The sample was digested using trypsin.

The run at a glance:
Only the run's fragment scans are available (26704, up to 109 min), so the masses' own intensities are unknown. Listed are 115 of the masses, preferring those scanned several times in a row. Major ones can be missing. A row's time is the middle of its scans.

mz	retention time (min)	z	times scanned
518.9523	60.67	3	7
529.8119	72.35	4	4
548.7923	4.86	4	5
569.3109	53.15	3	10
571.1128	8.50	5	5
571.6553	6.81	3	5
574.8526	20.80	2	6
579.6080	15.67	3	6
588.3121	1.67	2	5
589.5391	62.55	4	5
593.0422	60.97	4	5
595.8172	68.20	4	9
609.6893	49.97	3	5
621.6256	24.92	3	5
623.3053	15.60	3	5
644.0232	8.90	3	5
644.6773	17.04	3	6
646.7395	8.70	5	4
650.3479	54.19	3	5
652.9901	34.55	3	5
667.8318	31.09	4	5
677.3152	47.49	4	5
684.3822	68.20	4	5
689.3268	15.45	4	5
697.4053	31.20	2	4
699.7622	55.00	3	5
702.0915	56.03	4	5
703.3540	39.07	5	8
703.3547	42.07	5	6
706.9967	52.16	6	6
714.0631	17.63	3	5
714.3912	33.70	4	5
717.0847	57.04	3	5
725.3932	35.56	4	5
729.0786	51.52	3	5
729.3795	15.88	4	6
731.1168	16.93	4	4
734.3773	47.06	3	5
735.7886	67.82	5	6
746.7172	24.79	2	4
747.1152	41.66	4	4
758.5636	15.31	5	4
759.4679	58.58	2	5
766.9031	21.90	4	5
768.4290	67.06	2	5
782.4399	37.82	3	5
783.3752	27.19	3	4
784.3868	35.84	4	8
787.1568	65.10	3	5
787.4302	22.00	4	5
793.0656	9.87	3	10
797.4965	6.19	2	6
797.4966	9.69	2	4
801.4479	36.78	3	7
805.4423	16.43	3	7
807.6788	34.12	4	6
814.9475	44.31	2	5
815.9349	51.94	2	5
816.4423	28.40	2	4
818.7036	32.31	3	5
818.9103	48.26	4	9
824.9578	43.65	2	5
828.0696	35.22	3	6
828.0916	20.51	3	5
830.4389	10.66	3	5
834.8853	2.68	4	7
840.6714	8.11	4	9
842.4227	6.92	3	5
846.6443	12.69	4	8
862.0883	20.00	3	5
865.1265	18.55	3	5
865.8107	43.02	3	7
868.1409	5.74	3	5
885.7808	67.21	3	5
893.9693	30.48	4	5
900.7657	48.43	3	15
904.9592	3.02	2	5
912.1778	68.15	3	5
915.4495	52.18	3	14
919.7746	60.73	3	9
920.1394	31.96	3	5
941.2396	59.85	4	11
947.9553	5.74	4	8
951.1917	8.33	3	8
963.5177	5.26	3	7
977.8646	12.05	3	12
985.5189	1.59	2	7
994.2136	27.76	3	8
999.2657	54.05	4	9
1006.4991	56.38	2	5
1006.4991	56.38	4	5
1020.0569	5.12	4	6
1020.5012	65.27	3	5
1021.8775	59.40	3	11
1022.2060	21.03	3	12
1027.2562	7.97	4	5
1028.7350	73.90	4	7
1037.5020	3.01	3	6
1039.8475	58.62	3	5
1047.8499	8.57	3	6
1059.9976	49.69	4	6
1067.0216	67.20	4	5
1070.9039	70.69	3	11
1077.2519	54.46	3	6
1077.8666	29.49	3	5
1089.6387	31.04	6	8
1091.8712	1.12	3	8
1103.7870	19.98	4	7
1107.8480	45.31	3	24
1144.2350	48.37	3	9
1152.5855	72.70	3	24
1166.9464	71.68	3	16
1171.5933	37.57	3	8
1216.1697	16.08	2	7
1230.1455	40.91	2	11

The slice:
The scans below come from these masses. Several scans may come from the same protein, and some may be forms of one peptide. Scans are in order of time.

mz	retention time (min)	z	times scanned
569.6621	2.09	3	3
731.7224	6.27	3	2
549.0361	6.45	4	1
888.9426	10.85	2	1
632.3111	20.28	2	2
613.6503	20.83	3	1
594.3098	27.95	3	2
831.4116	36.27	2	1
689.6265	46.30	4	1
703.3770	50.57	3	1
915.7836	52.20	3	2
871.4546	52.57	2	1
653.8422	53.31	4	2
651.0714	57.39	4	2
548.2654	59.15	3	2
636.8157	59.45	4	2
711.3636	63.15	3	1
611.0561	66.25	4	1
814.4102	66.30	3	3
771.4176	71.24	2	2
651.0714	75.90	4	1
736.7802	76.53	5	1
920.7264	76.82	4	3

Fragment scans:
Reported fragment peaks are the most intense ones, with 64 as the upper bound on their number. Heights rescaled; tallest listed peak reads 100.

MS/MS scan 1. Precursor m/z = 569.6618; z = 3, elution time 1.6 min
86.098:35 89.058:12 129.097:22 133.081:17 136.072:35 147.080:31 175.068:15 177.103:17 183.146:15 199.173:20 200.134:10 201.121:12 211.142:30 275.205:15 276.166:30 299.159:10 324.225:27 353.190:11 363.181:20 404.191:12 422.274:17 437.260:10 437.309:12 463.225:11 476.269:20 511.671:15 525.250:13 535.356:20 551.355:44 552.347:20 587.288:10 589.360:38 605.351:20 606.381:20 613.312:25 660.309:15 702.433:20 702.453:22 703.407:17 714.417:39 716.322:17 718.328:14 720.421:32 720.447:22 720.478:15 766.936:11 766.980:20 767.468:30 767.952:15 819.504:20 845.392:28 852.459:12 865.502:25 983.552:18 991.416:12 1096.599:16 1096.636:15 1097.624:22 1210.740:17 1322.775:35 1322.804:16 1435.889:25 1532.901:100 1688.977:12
Putative peptide: SSPLIINYVNAIFKK
Confidence in the match: 0.99
Source protein: DNA 3'-5' helicase (A0A6F8EMZ7)
Peaks accounted for:
| m/z | ion |
|---|---|
| 1532.901 | y13+ |
| 551.355 | int. PLIIN |
| 714.417 | int. PLIINY |
| 589.360 | y5-NH3+ |
| 1322.775 | y11+ |
| 86.098 | imm. L/I |
| 147.080 | a2+ |
| 324.225 | int. PLI |
| 1435.889 | y12+ |
| 720.447 | y6+ |
| 606.381 | y5+ |
| 766.980 | y13++ |
| 819.504 | y7+ |
| 535.356 | y4+ |
| 605.351 | y10++ |
| 703.407 | y6-NH3+ |
| 422.274 | y3+ |
| 1096.599 | y9+ |
| 275.205 | y2+ |
| 175.068 | b2+ |
| 437.309 | int. PLII |
Probable co-eluting peptide: MTAQLDNAYILLTDK/3 at m/z 570.63, with y3+ 363.181, y4+ 476.269, y6+ 702.433, y7+ 865.502

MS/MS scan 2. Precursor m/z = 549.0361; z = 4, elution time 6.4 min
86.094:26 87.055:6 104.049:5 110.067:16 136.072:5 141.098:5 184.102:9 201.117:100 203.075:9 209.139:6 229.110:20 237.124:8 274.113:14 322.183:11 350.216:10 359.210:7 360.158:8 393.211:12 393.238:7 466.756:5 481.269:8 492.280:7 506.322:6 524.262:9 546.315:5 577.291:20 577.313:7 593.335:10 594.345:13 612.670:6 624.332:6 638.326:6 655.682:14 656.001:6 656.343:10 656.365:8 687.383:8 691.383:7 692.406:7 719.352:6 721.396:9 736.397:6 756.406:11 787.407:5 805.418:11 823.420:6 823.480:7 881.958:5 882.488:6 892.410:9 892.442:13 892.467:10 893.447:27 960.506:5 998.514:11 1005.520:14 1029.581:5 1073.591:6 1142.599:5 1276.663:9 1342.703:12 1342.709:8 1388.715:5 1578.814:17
Putative peptide: DIMAAIHVLSHISDIGSNTAK
Confidence in the match: 0.99
Source protein: DNA 3'-5' helicase (HGK51_04425, A0ABD7CCD3)
Peaks accounted for:
| m/z | ion |
|---|---|
| 201.117 | a2+ |
| 86.094 | imm. L/I |
| 577.291 | y6+ |
| 229.110 | b2+ |
| 1578.814 | y15+ |
| 1005.520 | y10+ |
| 655.682 | y19+++ |
| 892.442 | y9+ |
| 1342.703 | y13+ |
| 322.183 | int. AIH |
| 805.418 | y8+ |
| 350.216 | int. IHV |
| 721.396 | y14++ |
| 481.269 | y14+++ |
| 360.158 | b3+ |
| 87.055 | imm. N |
| 787.407 | y8-H2O+ |
| 1142.599 | y11+ |
| 881.958 | y17++ |
| 1388.715 | b13+ |

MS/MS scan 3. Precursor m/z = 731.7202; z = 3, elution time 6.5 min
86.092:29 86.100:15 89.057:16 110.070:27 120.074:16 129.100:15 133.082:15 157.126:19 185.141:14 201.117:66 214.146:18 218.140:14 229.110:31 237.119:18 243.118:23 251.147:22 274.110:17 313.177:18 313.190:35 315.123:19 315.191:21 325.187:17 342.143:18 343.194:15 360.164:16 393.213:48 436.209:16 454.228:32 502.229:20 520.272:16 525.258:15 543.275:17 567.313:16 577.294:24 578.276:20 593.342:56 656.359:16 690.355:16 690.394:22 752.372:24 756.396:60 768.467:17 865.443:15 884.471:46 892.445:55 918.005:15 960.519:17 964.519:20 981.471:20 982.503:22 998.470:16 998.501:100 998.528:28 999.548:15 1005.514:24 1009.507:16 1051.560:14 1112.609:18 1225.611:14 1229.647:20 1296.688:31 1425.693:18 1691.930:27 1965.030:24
Same neutral mass as scan 2, at another charge and at about the same time. The peaks in common include scan 2's b2+, b3+, y6+, y9+ and y10+.
Putative peptide: DIMAAIHVLSHISDIGSNTAK
Confidence in the match: 0.98
Source protein: DNA 3'-5' helicase (HGK51_04425, A0ABD7CCD3)
Peaks accounted for:
| m/z | ion |
|---|---|
| 201.117 | a2+ |
| 892.445 | y9+ |
| 229.110 | b2+ |
| 110.070 | imm. H |
| 1691.930 | y16+ |
| 1005.514 | y10+ |
| 752.372 | b7+ |
| 577.294 | y6+ |
| 1965.030 | y19+ |
| 690.394 | y7+ |
| 964.519 | b9+ |
| 1229.647 | y12+ |
| 502.229 | b5+ |
| 342.143 | b3-H2O+ |
| 360.164 | b3+ |
| 520.272 | y5+ |
| 129.100 | y1-H2O+ |
| 1051.560 | b10+ |
Probable co-eluting peptide: AIQLGTAIEANINQYSIFAR/3 at m/z 731.73, with b3+ 313.190, y5+ 593.342, y6+ 756.396, b8+ 768.467, y7+ 884.471, y8+ 998.501

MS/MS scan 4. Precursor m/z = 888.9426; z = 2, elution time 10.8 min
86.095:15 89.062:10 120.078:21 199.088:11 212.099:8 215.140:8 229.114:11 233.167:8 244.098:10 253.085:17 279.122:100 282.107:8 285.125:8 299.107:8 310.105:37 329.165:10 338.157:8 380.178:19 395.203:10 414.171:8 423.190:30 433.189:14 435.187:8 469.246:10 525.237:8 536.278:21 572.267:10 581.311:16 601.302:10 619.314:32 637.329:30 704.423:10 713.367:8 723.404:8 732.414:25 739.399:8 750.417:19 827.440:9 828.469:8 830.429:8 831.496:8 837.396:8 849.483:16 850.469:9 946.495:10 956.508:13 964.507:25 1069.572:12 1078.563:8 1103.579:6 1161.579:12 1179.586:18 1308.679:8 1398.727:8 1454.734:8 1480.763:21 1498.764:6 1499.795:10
Putative peptide: DHGLLTIVDNTFATPY
Confidence in the match: 0.99
Source protein: Cystathionine gamma-synthase (BB451_00905, A0AB73RRE6)
Peaks accounted for:
| m/z | ion |
|---|---|
| 279.122 | y2+ |
| 310.105 | b3+ |
| 619.314 | b6-H2O+ |
| 423.190 | b4+ |
| 637.329 | b6+ |
| 964.507 | b9+ |
| 732.414 | b7-H2O+ |
| 536.278 | b5+ |
| 120.078 | imm. F |
| 1480.763 | b14-H2O+ |
| 380.178 | y3+ |
| 750.417 | b7+ |
| 1179.586 | b11+ |
| 253.085 | b2+ |
| 581.311 | b11-H2O++ |
| 849.483 | b8+ |
| 86.095 | imm. L/I |
| 433.189 | y4-H2O+ |
| 1161.579 | b11-H2O+ |
| 946.495 | b9-H2O+ |
| 395.203 | a4+ |
| 215.140 | int. LT |
| 831.496 | b8-H2O+ |
| 282.107 | a3+ |
| 1078.563 | b10+ |
| 1308.679 | b12-H2O+ |
| 1498.764 | b14+ |

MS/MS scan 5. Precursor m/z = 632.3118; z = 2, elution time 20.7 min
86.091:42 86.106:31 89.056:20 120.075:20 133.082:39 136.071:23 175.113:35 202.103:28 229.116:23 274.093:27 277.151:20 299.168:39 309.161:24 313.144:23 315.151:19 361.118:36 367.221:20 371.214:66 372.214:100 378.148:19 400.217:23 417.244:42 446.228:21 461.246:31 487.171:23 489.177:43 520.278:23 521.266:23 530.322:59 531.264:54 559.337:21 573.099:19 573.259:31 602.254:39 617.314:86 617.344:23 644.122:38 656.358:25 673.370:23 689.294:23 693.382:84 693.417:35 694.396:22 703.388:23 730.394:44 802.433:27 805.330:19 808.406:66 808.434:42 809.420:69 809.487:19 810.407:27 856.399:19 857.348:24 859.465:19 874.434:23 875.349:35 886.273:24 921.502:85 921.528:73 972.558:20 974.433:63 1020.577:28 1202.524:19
Putative peptide: no peptide assigned

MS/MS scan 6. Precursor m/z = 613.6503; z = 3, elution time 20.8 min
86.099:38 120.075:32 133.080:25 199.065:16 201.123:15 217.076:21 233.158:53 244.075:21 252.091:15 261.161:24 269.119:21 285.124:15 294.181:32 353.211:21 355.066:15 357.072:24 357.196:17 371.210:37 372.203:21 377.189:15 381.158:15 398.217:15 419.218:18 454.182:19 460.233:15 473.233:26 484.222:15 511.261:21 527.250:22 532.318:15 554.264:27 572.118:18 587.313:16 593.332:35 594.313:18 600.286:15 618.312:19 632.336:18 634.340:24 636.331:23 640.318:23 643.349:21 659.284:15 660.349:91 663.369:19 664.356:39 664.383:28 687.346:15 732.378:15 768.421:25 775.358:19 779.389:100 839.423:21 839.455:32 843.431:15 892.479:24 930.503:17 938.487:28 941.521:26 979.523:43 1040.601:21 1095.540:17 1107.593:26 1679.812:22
Putative peptide: FLASEIAQSLDAGLEFK
Confidence in the match: 0.99
Source protein: ArdC family protein (RGC63_01085, A0AAW9KQU3)
Peaks accounted for:
| m/z | ion |
|---|---|
| 779.389 | y7+ |
| 233.158 | a2+ |
| 979.523 | y9+ |
| 664.356 | y6+ |
| 86.099 | imm. L/I |
| 593.332 | y5+ |
| 294.181 | y2+ |
| 1107.593 | y10+ |
| 261.161 | b2+ |
| 892.479 | y8+ |
| 643.349 | b6-H2O+ |
| 419.218 | b4+ |
| 732.378 | b7+ |
| 843.431 | b8-NH3+ |

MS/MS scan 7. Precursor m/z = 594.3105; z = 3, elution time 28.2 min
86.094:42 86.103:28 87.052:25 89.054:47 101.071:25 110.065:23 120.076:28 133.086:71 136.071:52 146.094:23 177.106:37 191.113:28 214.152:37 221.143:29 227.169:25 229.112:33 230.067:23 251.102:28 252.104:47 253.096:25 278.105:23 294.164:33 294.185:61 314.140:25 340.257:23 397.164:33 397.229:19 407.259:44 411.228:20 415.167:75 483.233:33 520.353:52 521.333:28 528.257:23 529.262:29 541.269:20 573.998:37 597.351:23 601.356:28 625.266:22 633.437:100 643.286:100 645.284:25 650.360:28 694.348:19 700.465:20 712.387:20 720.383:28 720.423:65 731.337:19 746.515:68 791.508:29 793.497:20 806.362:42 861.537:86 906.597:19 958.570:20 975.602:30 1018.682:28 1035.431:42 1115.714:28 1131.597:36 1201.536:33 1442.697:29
Putative peptide: HNYIDYNDLLLLFK
Confidence in the match: 0.99
Source protein: DNA 3'-5' helicase (HGK51_04425, A0ABD7CCD3)
Peaks accounted for:
| m/z | ion |
|---|---|
| 643.286 | b5+ |
| 633.437 | y5+ |
| 861.537 | y7+ |
| 415.167 | b3+ |
| 746.515 | y6+ |
| 294.185 | y2+ |
| 520.353 | y4+ |
| 252.104 | b2+ |
| 407.259 | y3+ |
| 86.094 | imm. L/I |
| 806.362 | b6+ |
| 1035.431 | b8+ |
| 397.164 | b3-H2O+ |
| 975.602 | y8+ |
| 528.257 | b4+ |
| 340.257 | int. LLL |
| 625.266 | b5-H2O+ |
| 958.570 | y8-NH3+ |

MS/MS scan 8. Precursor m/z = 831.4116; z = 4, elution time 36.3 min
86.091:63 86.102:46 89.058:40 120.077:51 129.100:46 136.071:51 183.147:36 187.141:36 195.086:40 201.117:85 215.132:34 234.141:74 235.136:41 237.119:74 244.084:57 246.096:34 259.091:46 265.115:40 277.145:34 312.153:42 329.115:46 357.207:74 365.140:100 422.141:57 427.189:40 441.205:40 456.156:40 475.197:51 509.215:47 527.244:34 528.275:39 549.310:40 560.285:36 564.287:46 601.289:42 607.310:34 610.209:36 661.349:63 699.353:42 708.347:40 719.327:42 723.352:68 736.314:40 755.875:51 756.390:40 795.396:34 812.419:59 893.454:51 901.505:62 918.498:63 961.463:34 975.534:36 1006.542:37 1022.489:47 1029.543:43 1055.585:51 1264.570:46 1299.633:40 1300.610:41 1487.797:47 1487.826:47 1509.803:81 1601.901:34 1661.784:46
Putative peptide: STC(cam)NFLESLGVEVTYLPIN(deam)EHGSITADQVK
Confidence in the match: 0.75
Could also be: STC(cam)NFLESLGVEVTYLPINEHGSITADQVK with an M+1 precursor - 0.10
Source protein: Cysteine desulfurase IscS (iscS, Q9ZML2)
Peaks accounted for under the best match:
| m/z | ion |
|---|---|
| 1509.803 | y14+ |
| 357.207 | y3-NH3+ |
| 661.349 | y6+ |
| 918.498 | y9+ |
| 893.454 | y16++ |
| 1055.585 | y10+ |
| 1487.797 | y27++ |
| 129.100 | y1-H2O+ |
| 1300.610 | y24++ |
| 1299.633 | y12+ |
| 528.275 | y10++ |
| 560.285 | y5+ |
| 610.209 | b5+ |
| 795.396 | y22+++ |

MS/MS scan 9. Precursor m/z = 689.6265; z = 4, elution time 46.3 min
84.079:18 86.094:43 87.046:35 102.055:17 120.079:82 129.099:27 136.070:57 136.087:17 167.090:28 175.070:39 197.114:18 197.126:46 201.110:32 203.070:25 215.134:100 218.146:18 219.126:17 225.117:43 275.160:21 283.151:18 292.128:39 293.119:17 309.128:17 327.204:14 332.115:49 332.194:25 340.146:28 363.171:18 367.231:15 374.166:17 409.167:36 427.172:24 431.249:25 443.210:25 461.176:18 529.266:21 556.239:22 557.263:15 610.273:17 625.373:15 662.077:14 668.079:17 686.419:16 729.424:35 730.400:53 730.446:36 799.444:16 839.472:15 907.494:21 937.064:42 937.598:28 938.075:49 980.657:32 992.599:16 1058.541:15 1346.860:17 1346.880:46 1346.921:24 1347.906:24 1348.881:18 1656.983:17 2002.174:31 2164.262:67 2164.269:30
Putative peptide: EIDSFYQAFNH(cam)PLRPLLLIVGGAK
Confidence in the match: 0.35
Source protein: Phosphoglycerate kinase (pgk, A0A1A9HBL0), if the peptide is right
Peaks accounted for:
| m/z | ion |
|---|---|
| 215.134 | a2+ |
| 120.079 | imm. F |
| 2164.262 | y19+ |
| 1346.880 | y13+ |
| 225.117 | b2-H2O+ |
| 86.094 | imm. L/I |
| 937.064 | y17++ |
| 980.657 | y10+ |
| 340.146 | b3-H2O+ |
| 129.099 | y1-H2O+ |
| 431.249 | y5+ |
| 332.194 | y4+ |
| 427.172 | b4-H2O+ |
| 1347.906 | y13+ iso1 |
| 84.079 | imm. K-NH3 |
| 218.146 | y2+ |
| 363.171 | int. YQA |
| 102.055 | a1+ |
| 992.599 | y18-NH3++ |
| 327.204 | int. IVGG |

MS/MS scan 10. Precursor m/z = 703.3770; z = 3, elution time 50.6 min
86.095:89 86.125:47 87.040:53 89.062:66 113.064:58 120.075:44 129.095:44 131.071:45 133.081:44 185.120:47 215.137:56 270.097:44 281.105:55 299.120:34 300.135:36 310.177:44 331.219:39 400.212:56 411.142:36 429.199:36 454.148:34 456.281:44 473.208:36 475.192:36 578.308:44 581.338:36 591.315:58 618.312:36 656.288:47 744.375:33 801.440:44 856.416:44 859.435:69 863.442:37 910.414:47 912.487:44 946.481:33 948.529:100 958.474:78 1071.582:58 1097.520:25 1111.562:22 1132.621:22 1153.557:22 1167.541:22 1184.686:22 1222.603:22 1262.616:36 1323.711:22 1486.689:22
Putative peptide: unassigned

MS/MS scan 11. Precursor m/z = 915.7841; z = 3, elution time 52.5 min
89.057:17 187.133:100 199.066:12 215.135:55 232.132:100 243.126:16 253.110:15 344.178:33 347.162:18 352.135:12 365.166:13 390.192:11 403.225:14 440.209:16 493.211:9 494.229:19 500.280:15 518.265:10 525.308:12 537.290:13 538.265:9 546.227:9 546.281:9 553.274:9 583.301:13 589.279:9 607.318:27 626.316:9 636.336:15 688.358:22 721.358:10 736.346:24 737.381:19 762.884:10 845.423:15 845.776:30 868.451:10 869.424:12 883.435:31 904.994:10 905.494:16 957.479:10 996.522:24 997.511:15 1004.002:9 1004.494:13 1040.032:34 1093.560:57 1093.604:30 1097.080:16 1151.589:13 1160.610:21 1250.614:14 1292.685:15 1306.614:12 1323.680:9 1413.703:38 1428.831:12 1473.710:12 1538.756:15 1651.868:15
Putative peptide: EIFYVSVN(deam)KENEKALLDC(cam)YPNAK
Confidence in the match: 0.40
Could also be: EIFYVSVNKEN(deam)EKALLDC(cam)YPNAK - 0.30
Source protein: a variant or close relative of Type III pantothenate kinase (coaX, Q9ZKY6), if the peptide is right
Peaks accounted for under the best match:
| m/z | ion |
|---|---|
| 1093.560 | y9+ |
| 215.135 | y4++ |
| 883.435 | b15++ |
| 243.126 | b2+ |
| 1097.080 | y19++ |
| 997.511 | b17++ |
| 1292.685 | y11+ |
| 1004.494 | y17++ iso1 |
| 1306.614 | b11-H2O+ |
| 390.192 | b3+ |
| 721.358 | b6-H2O+ |
| 553.274 | b4+ |
| 1004.002 | y17++ |
| 538.265 | y9-H2O++ |

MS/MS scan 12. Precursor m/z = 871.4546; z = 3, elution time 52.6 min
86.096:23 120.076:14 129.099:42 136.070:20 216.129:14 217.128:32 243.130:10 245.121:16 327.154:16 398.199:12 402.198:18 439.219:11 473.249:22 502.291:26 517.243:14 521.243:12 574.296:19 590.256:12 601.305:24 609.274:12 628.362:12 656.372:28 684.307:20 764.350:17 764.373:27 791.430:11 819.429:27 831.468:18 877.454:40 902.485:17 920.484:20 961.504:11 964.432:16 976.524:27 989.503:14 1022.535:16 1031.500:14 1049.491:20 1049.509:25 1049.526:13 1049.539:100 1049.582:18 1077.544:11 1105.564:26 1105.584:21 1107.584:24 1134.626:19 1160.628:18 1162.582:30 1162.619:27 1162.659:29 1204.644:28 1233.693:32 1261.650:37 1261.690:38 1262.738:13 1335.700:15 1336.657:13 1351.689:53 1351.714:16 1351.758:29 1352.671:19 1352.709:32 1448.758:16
Putative peptide: LRESGIYTEIVPFFESIENIQK
Confidence in the match: 0.90
Source protein: a variant or close relative of GMP synthase [glutamine-hydrolyzing] (guaA, O25165)
Peaks accounted for:
| m/z | ion |
|---|---|
| 1351.689 | y11+ |
| 129.099 | y1-H2O+ |
| 1261.690 | b11+ |
| 1233.693 | a11+ |
| 656.372 | b6+ |
| 819.429 | b7+ |
| 1162.619 | b10+ |
| 502.291 | y4+ |
| 1107.584 | y9+ |
| 86.096 | imm. L/I |
| 920.484 | b8+ |
| 1134.626 | a10+ |
| 1352.671 | y11+ iso1 |
| 831.468 | y7+ |
| 1160.628 | b20-H2O++ |
| 902.485 | b8-H2O+ |
| 1031.500 | b9-H2O+ |
| 1049.526 | b9+ |
| 521.243 | int. PFFE |
| 791.430 | a7+ |

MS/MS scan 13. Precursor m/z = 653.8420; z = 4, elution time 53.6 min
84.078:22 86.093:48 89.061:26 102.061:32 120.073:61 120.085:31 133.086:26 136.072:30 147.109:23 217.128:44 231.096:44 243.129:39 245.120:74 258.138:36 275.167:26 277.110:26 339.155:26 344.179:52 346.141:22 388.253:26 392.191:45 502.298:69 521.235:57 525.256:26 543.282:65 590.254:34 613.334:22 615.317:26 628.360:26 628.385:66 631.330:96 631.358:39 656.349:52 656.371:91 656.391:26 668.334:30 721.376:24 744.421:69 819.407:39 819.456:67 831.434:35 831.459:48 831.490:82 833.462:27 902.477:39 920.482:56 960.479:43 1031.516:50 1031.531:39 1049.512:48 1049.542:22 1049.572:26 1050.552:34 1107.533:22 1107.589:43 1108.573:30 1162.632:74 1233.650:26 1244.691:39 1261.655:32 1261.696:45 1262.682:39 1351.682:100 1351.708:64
Same neutral mass as scan 12, at another charge. The peaks in common include scan 12's b8+, b9+, b10+, b11+, y4+, y7+, y9+ and y11+.
Putative peptide: LRESGIYTEIVPFFESIENIQK
Confidence in the match: 0.99
Source protein: a variant or close relative of GMP synthase [glutamine-hydrolyzing] (guaA, O25165)
Peaks accounted for:
| m/z | ion |
|---|---|
| 1351.682 | y11+ |
| 631.330 | y5+ |
| 656.371 | b6+ |
| 1162.632 | b10+ |
| 502.298 | y4+ |
| 744.421 | y6+ |
| 819.456 | b7+ |
| 543.282 | b5+ |
| 521.235 | int. PFFE |
| 920.482 | b8+ |
| 344.179 | int. TEI |
| 1031.516 | b9-H2O+ |
| 1049.512 | b9+ |
| 86.093 | a1+ |
| 831.459 | y7+ |
| 392.191 | int. PFF |
| 1261.696 | b11+ |
| 231.096 | int. TE |
| 1107.589 | y9+ |
| 960.479 | y8+ |
| 1244.691 | b11-NH3+ |
| 243.129 | int. EI |
| 902.477 | b8-H2O+ |
| 1262.682 | b11+ iso1 |
| 258.138 | y2-NH3+ |
| 1108.573 | y9+ iso1 |
| 275.167 | y2+ |
| 388.253 | y3+ |
| 525.256 | b9++ |
| 1233.650 | b21++ |
| 147.109 | y1+ |
| 613.334 | y5-H2O+ |
| 84.078 | imm. K-NH3 |

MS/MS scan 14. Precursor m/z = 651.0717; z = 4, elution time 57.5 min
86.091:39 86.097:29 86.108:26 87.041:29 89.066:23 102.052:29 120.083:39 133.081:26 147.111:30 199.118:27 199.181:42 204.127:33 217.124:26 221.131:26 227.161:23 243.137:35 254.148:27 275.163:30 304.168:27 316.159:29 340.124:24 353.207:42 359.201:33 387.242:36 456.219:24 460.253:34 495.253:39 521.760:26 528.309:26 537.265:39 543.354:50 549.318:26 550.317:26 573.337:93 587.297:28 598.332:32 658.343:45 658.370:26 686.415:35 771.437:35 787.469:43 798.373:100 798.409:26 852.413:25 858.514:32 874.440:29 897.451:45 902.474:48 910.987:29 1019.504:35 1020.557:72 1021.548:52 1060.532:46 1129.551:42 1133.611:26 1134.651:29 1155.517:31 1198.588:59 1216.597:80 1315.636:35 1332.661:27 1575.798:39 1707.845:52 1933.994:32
Putative peptide: AQLHHAIMSASSVIEEVFNDFAK(cam)
Confidence in the match: 0.40
Could also be: AQLHHAIMSASSVIEEVFND(cam)FAK - 0.30
Source protein: 2-oxoacid:ferredoxin oxidoreductase subunit alpha (HGK51_05280, A0ABD7CCW7), if the peptide is right
Peaks accounted for under the best match:
| m/z | ion |
|---|---|
| 798.373 | y6+ |
| 1216.597 | b12-H2O+ |
| 902.474 | b8+ |
| 1060.532 | b10+ |
| 658.343 | b6+ |
| 897.451 | y7+ |
| 1129.551 | b11-H2O+ |
| 1575.798 | b15+ |
| 120.083 | imm. F |
| 495.253 | b9++ |
| 537.265 | y4+ |
| 1315.636 | b13-H2O+ |
| 771.437 | b7+ |
| 204.127 | y1+ |
| 1933.994 | b18-NH3+ |
| 1155.517 | y9+ |
| 275.163 | y2+ |
| 102.052 | imm. E |
| 86.097 | imm. L/I |
| 587.297 | b5+ |
| 521.760 | b10-H2O++ |

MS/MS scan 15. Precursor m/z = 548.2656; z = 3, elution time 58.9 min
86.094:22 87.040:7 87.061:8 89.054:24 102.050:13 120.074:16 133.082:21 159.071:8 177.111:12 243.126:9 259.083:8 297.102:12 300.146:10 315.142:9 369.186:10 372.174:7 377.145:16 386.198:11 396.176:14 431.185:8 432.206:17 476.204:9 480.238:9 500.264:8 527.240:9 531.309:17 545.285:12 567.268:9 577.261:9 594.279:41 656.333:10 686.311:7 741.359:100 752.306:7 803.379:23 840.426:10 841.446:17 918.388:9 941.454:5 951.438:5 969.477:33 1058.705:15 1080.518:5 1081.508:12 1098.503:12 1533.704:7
Putative peptide: SASSVIEEVFNDFAK
Confidence in the match: 0.99
Source protein: 2-oxoacid:ferredoxin oxidoreductase subunit alpha (HGK51_05280, A0ABD7CCW7)
Peaks accounted for:
| m/z | ion |
|---|---|
| 741.359 | y6+ |
| 594.279 | y5+ |
| 969.477 | y8+ |
| 803.379 | b8+ |
| 86.094 | imm. L/I |
| 432.206 | b5+ |
| 377.145 | int. FND |
| 1081.508 | y9-NH3+ |
| 1098.503 | y9+ |
| 545.285 | b6+ |
| 656.333 | b7-H2O+ |
| 840.426 | y7+ |
| 315.142 | b4-H2O+ |
| 476.204 | int. VFND |
| 480.238 | y4+ |
| 577.261 | y5-NH3+ |
| 159.071 | b2+ |
| 372.174 | int. IEE |
| 951.438 | y8-H2O+ |
| 1080.518 | y9-H2O+ |

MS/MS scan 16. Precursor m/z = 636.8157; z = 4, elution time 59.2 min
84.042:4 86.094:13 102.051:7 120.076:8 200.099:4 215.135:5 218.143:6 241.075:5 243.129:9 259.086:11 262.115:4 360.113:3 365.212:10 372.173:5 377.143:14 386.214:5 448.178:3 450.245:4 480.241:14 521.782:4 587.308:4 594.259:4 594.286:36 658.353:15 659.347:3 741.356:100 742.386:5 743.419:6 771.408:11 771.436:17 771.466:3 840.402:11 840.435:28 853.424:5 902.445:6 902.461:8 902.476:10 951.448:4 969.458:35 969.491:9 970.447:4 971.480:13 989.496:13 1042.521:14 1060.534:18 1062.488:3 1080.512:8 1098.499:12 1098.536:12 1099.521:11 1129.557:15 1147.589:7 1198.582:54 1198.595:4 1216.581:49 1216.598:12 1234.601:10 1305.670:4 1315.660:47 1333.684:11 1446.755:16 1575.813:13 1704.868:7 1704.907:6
Relative to scan 15, the neutral mass is about 901.46 Da heavier. The peaks in common include that scan's y4+, y5+, y6+, y7+, y8+ and y9+. Shifted by that mass: that scan's b2+ to 1060.534 (b10+ here), b5+ to 1333.684 (b13+ here), b6+ to 1446.755 (b14+ here), b8+ to 1704.868 (b16+ here).
Putative peptide: AQLHHAIMSASSVIEEVFNDFAK
Confidence in the match: 0.99
Source protein: 2-oxoacid:ferredoxin oxidoreductase subunit alpha (HGK51_05280, A0ABD7CCW7)
Peaks accounted for:
| m/z | ion |
|---|---|
| 741.356 | y6+ |
| 1216.581 | b12-H2O+ |
| 1315.660 | b13-H2O+ |
| 594.286 | y5+ |
| 969.458 | y8+ |
| 840.435 | y7+ |
| 1060.534 | b10+ |
| 771.436 | b7+ |
| 1446.755 | b14+ |
| 658.353 | b6+ |
| 1129.557 | b11-H2O+ |
| 377.143 | int. FND |
| 1042.521 | b10-H2O+ |
| 480.241 | y4+ |
| 86.094 | imm. L/I |
| 1575.813 | b15+ |
| 971.480 | b9-H2O+ |
| 989.496 | b9+ |
| 1098.499 | y9+ |
| 1333.684 | b13+ |
| 365.212 | y3+ |
| 1234.601 | b12+ |
| 243.129 | int. IE |
| 902.461 | b8+ |
| 1080.512 | y9-H2O+ |
| 1147.589 | b11+ |
| 1704.868 | b16+ |
| 218.143 | y2+ |
| 372.173 | int. IEE |
| 386.214 | b7++ |
| 215.135 | int. IE-CO |
| 521.782 | b10-H2O++ |
| 84.042 | imm. E-H2O |
| 1305.670 | a13+ |
| 587.308 | b5+ |
| 951.448 | y8-H2O+ |
| 200.099 | b2+ |
| 450.245 | b4+ |
| 262.115 | int. FN |
| 970.447 | y18-H2O++ |
| 659.347 | b6+ iso1 |
| 448.178 | int. NDFA |

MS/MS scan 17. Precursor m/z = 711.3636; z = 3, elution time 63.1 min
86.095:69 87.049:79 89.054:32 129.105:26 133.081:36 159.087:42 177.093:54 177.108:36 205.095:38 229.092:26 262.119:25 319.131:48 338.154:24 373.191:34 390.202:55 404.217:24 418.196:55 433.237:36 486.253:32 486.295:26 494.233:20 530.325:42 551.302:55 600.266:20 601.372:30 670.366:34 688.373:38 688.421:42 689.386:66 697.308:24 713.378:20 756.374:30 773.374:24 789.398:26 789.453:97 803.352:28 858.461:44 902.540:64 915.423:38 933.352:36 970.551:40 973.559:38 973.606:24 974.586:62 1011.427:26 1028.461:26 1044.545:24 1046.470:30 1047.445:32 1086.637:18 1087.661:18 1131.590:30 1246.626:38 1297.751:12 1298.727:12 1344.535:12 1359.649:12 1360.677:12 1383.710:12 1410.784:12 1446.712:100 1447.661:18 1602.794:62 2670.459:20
Putative peptide: ASGWNESNSLIALTSALIER
Confidence in the match: 0.90
Source protein: Protease HtpX homolog (htpX, O25582)
Peaks accounted for:
| m/z | ion |
|---|---|
| 789.453 | y7+ |
| 86.095 | imm. L/I |
| 902.540 | y8+ |
| 1602.794 | b16+ |
| 530.325 | y4+ |
| 688.421 | y6+ |
| 973.559 | y9+ |
| 933.352 | b9+ |
| 670.366 | y6-H2O+ |
| 601.372 | y5+ |
| 1046.470 | b10+ |
| 1028.461 | b10-H2O+ |
| 1086.637 | y10+ |

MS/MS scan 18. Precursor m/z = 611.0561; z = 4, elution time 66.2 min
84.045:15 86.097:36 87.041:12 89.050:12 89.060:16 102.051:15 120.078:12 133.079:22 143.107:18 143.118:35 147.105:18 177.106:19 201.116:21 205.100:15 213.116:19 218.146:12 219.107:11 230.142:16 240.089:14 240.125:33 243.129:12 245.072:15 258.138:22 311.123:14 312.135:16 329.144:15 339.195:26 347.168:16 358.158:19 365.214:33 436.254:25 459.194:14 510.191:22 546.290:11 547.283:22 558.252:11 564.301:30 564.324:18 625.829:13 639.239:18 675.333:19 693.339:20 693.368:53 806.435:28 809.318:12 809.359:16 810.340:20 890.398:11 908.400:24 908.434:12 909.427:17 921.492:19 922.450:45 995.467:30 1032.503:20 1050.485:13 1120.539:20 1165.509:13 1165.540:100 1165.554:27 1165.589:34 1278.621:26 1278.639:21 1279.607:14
Putative peptide: (cam)-LSVGIEHEQDLLEDLEQAFAK
Confidence in the match: 0.70
Source protein: Cystathionine gamma-synthase (BB451_00905, A0AB73RRE6), if the peptide is right
Peaks accounted for:
| m/z | ion |
|---|---|
| 693.368 | y6+ |
| 922.450 | b8+ |
| 86.097 | imm. L/I |
| 143.118 | a1+ |
| 365.214 | y3+ |
| 240.125 | b2-H2O+ |
| 806.435 | y7+ |
| 1165.554 | b10+ |
| 339.195 | b3-H2O+ |
| 436.254 | y4+ |
| 258.138 | b2+ |
| 510.191 | int. HEQD |
| 547.283 | y5-NH3+ |
| 1278.639 | b11+ |
| 201.116 | y2-NH3+ |
| 1032.503 | b9-H2O+ |
| 358.158 | int. LED |
| 921.492 | y8+ |
| 675.333 | y6-H2O+ |
| 564.324 | y5+ |
| 230.142 | a2+ |
| 347.168 | int. QAF |
| 809.359 | b14-H2O++ |
| 329.144 | int. EQA |
| 84.045 | imm. E-H2O |
| 102.051 | imm. E |
| 245.072 | int. ED |
| 1050.485 | b9+ |
| 243.129 | int. IE |
| 218.146 | y2+ |
| 120.078 | imm. F |
| 219.107 | int. AF |

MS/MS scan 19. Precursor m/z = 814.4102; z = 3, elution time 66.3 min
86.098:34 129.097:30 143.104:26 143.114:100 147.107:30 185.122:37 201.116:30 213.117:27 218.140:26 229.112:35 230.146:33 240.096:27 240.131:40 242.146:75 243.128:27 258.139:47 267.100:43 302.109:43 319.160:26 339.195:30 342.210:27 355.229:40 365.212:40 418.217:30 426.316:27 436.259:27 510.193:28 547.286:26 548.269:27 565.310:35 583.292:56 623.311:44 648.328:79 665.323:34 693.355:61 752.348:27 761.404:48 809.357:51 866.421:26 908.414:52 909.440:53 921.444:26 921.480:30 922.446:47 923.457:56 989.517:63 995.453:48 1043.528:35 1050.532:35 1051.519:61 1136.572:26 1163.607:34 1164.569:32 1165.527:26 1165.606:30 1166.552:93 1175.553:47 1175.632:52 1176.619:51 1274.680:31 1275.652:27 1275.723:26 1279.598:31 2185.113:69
Putative peptide: no confident match

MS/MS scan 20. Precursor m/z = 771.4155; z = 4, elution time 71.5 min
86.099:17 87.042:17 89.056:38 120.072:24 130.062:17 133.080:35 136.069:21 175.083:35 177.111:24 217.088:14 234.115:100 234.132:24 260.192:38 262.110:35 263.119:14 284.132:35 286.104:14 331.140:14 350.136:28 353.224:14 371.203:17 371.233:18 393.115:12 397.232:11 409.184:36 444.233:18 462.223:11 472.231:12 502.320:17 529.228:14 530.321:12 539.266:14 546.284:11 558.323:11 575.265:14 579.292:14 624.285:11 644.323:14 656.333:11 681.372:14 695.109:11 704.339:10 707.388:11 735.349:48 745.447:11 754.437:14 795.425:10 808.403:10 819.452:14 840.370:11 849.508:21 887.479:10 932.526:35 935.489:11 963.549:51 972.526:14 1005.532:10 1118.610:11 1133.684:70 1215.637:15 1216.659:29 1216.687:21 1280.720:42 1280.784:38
Putative peptide: no reliable match

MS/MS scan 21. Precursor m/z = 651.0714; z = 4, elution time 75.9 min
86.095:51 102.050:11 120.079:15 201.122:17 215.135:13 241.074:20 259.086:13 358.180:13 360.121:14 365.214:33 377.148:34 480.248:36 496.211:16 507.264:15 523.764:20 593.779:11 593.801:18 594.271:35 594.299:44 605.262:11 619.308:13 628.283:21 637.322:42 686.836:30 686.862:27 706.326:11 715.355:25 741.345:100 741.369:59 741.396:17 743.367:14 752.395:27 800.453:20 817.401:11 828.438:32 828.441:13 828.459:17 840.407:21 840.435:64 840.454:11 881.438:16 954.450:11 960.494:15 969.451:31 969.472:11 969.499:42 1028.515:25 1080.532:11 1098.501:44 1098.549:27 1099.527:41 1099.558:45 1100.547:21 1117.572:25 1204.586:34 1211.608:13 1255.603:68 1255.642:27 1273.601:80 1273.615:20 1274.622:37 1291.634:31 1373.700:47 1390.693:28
Putative peptide: AQLH(cam)HAIMSASSVIEEVFNDFAK
Confidence in the match: 0.45
Could also be: AQLHH(cam)AIMSASSVIEEVFNDFAK - 0.15; (cam)-AQLHHAIMSASSVIEEVFNDFAK - 0.10
Source protein: 2-oxoacid:ferredoxin oxidoreductase subunit alpha (HGK51_05280, A0ABD7CCW7), if the peptide is right
Peaks accounted for under the best match:
| m/z | ion |
|---|---|
| 741.345 | y6+ |
| 840.435 | y7+ |
| 86.095 | imm. L/I |
| 1373.700 | b13-NH3+ |
| 1099.558 | b10-H2O+ |
| 594.299 | y5+ |
| 1098.501 | y9+ |
| 637.322 | b12-H2O++ |
| 1274.622 | b12-NH3+ |
| 480.248 | y4+ |
| 594.271 | b11-NH3++ |
| 377.148 | int. FND |
| 1204.586 | b11+ |
| 365.214 | y3+ |
| 1291.634 | b12+ |
| 686.836 | b13-H2O++ |
| 1390.693 | b13+ |
| 752.395 | b14++ |
| 715.355 | b6+ |
| 1117.572 | b10+ |
| 1028.515 | b9-H2O+ |
| 1100.547 | b10-NH3+ |
| 523.764 | b9++ |
| 1273.615 | b12-H2O+ |
| 800.453 | a7+ |
| 593.801 | b11-H2O++ |
| 201.122 | y2-NH3+ |
| 881.438 | b16++ |
| 120.079 | imm. F |
| 507.264 | b4+ |
| 743.367 | b14-H2O++ |
| 358.180 | b6++ |
| 1211.608 | y10+ |
| 828.441 | b7+ |
| 969.472 | y8+ |
| 1080.532 | y9-H2O+ |

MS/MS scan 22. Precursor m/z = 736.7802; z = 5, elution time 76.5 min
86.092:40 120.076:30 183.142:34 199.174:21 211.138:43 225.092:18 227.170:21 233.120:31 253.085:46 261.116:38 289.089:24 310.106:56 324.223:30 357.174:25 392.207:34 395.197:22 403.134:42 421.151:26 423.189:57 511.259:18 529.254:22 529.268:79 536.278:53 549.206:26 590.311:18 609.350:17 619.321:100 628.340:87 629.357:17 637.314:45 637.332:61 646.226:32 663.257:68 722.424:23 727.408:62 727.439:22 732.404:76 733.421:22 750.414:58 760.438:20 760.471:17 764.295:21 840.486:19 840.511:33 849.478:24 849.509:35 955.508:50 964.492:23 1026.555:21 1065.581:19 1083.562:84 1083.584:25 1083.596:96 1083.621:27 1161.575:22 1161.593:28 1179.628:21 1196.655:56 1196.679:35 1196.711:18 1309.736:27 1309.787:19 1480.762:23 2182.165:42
Against scan 4, the neutral mass is about 1902.99 Da heavier. Shared peaks include that scan's b2+, b3+, b4+, b5+, b6+, b7+, b8+ and b9+.
Putative peptide: DHGLLTIVDNTFATPYC(cam)QNPLLLGADIVVHSGTK
Confidence in the match: 0.99
Source protein: Cystathionine gamma-synthase (BB451_00905, A0AB73RRE6)
Peaks accounted for:
| m/z | ion |
|---|---|
| 619.321 | b6-H2O+ |
| 628.340 | y6+ |
| 529.268 | y5+ |
| 732.404 | b7-H2O+ |
| 663.257 | int. PYC(cam)QN |
| 727.408 | y7+ |
| 637.332 | b6+ |
| 750.414 | b7+ |
| 423.189 | b4+ |
| 1196.655 | y12+ |
| 310.106 | b3+ |
| 536.278 | b5+ |
| 955.508 | y9+ |
| 253.085 | b2+ |
| 2182.165 | y20+ |
| 403.134 | int. C(cam)QN |
| 392.207 | y4+ |
| 324.223 | int. PLL |
| 1161.593 | b11-H2O+ |
| 1309.736 | y13+ |
| 421.151 | int. PYC(cam) |
| 549.206 | int. PYC(cam)Q |
| 1083.584 | y11+ |
| 357.174 | int. LGAD |
| 849.478 | b8+ |
| 722.424 | a7+ |
| 964.492 | b9+ |
| 1480.762 | b14-H2O+ |
| 395.197 | a4+ |
| 1179.628 | b11+ |
| 227.170 | int. LL |
| 1026.555 | y10+ |
| 760.438 | y15++ |
| 1065.581 | y11-H2O+ |
| 840.486 | y8+ |
| 225.092 | a2+ |
| 511.259 | y5-H2O+ |
| 590.311 | b11++ |

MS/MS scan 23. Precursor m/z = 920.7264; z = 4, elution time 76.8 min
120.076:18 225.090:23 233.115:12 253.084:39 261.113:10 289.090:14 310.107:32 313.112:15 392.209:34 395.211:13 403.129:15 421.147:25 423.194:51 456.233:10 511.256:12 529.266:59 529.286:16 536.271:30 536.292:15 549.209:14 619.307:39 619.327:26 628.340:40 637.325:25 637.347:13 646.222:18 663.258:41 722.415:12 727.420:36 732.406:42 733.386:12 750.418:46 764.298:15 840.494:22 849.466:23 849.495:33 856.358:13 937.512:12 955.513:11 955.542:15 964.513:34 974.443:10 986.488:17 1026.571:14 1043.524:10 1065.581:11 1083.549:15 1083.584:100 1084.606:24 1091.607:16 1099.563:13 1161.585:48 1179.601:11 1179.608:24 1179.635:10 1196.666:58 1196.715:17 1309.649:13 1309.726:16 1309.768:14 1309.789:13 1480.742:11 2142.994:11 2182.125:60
The same neutral mass as scan 22, at another charge and at about the same time. Recurring here: that scan's y6+, y7+, y8+, y9+, y10+, y11+, y12+ and y20+.
Putative peptide: DHGLLTIVDNTFATPYC(cam)QNPLLLGADIVVHSGTK
Confidence in the match: 0.99
Source protein: Cystathionine gamma-synthase (BB451_00905, A0AB73RRE6)
Peaks accounted for:
| m/z | ion |
|---|---|
| 1083.584 | y11+ |
| 2182.125 | y20+ |
| 529.266 | y5+ |
| 1196.666 | y12+ |
| 423.194 | b4+ |
| 1161.585 | b11-H2O+ |
| 750.418 | b7+ |
| 732.406 | b7-H2O+ |
| 663.258 | int. PYC(cam)QN |
| 628.340 | y6+ |
| 253.084 | b2+ |
| 727.420 | y7+ |
| 964.513 | b9+ |
| 392.209 | y4+ |
| 849.495 | b8+ |
| 310.107 | b3+ |
| 619.327 | b6-H2O+ |
| 637.325 | b6+ |
| 421.147 | int. PYC(cam) |
| 225.090 | a2+ |
| 840.494 | y8+ |
| 1091.607 | y20++ |
| 536.292 | b5+ |
| 1026.571 | y10+ |
| 549.209 | int. PYC(cam)Q |
| 1309.768 | y13+ |
| 1309.649 | b12-NH3+ |
| 511.256 | y5-H2O+ |
| 722.415 | a7+ |
| 937.512 | y9-H2O+ |
| 955.513 | y9+ |
| 2142.994 | b19-H2O+ |
| 1480.742 | b14-H2O+ |
| 1179.601 | b11+ |
| 1065.581 | y11-H2O+ |
| 1179.635 | y12-NH3+ |

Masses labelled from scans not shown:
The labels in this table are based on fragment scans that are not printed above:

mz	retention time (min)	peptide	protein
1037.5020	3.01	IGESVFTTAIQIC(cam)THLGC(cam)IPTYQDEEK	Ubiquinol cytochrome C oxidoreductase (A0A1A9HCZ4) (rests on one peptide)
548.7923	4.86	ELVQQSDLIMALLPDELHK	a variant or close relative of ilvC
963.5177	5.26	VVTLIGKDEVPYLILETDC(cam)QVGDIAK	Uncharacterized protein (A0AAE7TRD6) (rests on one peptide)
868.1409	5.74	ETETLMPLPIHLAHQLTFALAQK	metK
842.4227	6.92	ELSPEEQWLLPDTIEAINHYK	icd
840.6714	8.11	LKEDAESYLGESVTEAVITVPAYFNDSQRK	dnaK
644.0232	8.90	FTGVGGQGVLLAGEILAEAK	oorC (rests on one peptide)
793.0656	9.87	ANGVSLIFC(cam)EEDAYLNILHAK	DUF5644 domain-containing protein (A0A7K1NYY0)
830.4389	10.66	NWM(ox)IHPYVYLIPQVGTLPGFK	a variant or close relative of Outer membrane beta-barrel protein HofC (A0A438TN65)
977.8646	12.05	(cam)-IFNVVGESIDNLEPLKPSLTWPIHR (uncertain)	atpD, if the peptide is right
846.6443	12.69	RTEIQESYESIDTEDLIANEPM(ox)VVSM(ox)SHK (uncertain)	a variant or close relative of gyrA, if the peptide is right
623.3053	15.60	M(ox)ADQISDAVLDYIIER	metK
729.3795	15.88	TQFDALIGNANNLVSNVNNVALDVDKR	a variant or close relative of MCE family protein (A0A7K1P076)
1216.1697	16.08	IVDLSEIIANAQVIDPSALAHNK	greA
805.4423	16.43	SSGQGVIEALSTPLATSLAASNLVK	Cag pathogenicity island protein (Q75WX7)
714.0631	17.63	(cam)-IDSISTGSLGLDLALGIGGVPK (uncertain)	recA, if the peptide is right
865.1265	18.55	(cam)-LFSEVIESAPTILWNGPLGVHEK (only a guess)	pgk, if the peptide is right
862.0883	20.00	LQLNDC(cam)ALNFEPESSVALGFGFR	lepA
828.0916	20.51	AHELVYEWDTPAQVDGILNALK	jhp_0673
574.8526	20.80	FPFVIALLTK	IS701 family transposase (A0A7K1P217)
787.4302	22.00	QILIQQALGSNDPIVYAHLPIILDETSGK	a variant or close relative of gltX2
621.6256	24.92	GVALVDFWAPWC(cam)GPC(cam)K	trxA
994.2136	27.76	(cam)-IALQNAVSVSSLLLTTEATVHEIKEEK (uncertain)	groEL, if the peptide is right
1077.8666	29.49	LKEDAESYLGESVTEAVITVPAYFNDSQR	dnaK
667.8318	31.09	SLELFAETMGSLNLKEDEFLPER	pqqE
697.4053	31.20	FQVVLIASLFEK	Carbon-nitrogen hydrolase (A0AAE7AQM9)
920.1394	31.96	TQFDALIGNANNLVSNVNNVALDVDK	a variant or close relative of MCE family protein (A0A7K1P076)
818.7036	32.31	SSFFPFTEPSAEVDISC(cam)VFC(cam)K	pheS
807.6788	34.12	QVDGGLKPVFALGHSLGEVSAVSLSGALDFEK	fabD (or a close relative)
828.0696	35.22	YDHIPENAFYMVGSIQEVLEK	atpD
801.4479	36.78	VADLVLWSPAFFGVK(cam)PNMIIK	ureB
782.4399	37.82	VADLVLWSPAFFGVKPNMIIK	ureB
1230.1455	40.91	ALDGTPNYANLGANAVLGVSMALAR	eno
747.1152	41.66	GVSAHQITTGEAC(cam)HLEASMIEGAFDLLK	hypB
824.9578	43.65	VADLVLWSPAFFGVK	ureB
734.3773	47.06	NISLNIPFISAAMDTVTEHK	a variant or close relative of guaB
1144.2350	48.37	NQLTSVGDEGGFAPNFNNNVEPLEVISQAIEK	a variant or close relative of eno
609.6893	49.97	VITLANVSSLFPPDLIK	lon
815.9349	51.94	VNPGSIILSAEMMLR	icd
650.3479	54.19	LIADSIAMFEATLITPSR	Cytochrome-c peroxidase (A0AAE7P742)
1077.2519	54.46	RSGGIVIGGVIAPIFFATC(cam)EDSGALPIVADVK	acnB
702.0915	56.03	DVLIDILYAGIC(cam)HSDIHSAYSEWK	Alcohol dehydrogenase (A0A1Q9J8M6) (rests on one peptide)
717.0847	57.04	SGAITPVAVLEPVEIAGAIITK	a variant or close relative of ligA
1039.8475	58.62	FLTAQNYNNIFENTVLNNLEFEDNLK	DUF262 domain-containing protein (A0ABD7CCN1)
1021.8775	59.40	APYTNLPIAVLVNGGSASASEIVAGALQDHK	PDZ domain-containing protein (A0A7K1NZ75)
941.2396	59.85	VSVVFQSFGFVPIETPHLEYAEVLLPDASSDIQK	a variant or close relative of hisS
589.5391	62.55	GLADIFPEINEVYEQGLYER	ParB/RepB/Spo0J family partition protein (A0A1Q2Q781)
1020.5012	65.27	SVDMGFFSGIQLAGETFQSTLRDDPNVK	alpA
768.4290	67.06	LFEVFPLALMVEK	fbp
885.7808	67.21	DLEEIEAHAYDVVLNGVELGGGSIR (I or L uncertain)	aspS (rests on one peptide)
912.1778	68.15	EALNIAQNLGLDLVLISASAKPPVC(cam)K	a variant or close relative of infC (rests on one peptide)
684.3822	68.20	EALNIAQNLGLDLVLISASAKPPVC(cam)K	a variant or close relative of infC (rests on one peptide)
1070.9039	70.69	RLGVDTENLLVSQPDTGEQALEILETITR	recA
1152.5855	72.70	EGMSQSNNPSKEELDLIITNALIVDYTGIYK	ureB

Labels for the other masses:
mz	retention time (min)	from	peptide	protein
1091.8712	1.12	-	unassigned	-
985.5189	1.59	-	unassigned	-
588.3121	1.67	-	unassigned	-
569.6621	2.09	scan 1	SSPLIINYVNAIFKK	DNA 3'-5' helicase (A0A6F8EMZ7)
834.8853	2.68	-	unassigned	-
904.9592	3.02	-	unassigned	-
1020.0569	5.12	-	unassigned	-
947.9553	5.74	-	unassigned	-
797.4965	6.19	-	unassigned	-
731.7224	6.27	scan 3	DIMAAIHVLSHISDIGSNTAK	DNA 3'-5' helicase (A0ABD7CCD3)
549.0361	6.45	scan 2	DIMAAIHVLSHISDIGSNTAK	DNA 3'-5' helicase (A0ABD7CCD3)
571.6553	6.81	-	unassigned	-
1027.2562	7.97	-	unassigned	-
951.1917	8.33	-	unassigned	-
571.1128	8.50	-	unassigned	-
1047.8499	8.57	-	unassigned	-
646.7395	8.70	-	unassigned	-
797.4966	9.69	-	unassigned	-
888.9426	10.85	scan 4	DHGLLTIVDNTFATPY	Cystathionine gamma-synthase (A0AB73RRE6)
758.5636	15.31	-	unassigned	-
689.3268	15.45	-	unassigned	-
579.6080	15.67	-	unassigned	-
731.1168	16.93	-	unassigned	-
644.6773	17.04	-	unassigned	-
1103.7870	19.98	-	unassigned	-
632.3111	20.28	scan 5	unassigned	-
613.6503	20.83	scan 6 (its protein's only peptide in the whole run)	FLASEIAQSLDAGLEFK	ArdC family protein (A0AAW9KQU3) (rests on one peptide)
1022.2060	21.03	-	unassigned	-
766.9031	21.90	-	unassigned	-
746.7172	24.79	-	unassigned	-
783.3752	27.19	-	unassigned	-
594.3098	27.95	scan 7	HNYIDYNDLLLLFK	DNA 3'-5' helicase (A0ABD7CCD3)
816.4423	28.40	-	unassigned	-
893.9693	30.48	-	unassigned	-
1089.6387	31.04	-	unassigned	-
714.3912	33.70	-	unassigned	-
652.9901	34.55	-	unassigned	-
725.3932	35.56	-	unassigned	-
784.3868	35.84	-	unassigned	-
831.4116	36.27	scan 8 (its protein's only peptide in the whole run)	STC(cam)NFLESLGVEVTYLPIN(deam)EHGSITADQVK (uncertain)	iscS (rests on one peptide)
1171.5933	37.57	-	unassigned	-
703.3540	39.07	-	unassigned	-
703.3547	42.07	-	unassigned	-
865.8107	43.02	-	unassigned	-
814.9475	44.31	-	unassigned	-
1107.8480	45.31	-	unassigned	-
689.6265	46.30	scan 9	EIDSFYQAFNH(cam)PLRPLLLIVGGAK (only a guess)	pgk, if the peptide is right
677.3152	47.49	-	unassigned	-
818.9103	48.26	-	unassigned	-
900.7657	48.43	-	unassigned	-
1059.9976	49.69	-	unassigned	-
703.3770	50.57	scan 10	unassigned	-
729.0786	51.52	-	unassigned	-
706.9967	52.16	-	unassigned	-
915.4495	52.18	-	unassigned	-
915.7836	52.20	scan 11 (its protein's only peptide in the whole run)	EIFYVSVN(deam)KENEKALLDC(cam)YPNAK (only a guess)	a variant or close relative of coaX, if the peptide is right (rests on one peptide)
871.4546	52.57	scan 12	LRESGIYTEIVPFFESIENIQK	a variant or close relative of guaA
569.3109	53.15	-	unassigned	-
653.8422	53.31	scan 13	LRESGIYTEIVPFFESIENIQK	a variant or close relative of guaA
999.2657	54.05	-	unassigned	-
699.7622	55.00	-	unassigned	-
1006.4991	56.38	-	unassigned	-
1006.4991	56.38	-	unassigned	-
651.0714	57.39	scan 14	AQLHHAIMSASSVIEEVFNDFAK(cam) (only a guess)	2-oxoacid:ferredoxin oxidoreductase subunit alpha (A0ABD7CCW7), if the peptide is right
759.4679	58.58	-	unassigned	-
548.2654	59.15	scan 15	SASSVIEEVFNDFAK	2-oxoacid:ferredoxin oxidoreductase subunit alpha (A0ABD7CCW7)
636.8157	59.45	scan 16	AQLHHAIMSASSVIEEVFNDFAK	2-oxoacid:ferredoxin oxidoreductase subunit alpha (A0ABD7CCW7)
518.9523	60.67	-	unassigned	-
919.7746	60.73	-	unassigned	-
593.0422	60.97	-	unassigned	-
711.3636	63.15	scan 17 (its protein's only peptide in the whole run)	ASGWNESNSLIALTSALIER	htpX (rests on one peptide)
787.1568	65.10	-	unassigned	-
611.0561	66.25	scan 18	(cam)-LSVGIEHEQDLLEDLEQAFAK (uncertain)	Cystathionine gamma-synthase (A0AB73RRE6), if the peptide is right
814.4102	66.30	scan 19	unassigned	-
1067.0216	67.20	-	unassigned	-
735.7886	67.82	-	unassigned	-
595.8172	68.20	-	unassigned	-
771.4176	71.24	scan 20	unassigned	-
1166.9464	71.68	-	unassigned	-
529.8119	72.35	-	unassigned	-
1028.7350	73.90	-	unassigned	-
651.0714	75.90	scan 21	AQLH(cam)HAIMSASSVIEEVFNDFAK (only a guess)	2-oxoacid:ferredoxin oxidoreductase subunit alpha (A0ABD7CCW7), if the peptide is right
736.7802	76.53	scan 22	DHGLLTIVDNTFATPYC(cam)QNPLLLGADIVVHSGTK	Cystathionine gamma-synthase (A0AB73RRE6)
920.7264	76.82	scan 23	DHGLLTIVDNTFATPYC(cam)QNPLLLGADIVVHSGTK	Cystathionine gamma-synthase (A0AB73RRE6)

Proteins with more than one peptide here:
- Scans 2, 3 and 7: 2 peptides of DNA 3'-5' helicase (HGK51_04425, A0ABD7CCD3). These scans cover residues 183-196 and 390-410 of its 676 residues.
- Scans 4, 22 and 23: 2 peptides of Cystathionine gamma-synthase (BB451_00905, A0AB73RRE6). These scans cover residues 162-195 of its 380 residues. Scan 18 may belong here too.
- Scans 15 and 16: 2 peptides of 2-oxoacid:ferredoxin oxidoreductase subunit alpha (HGK51_05280, A0ABD7CCW7). These scans cover residues 229-251 of its 407 residues. Scans 14 and 21 may belong here too.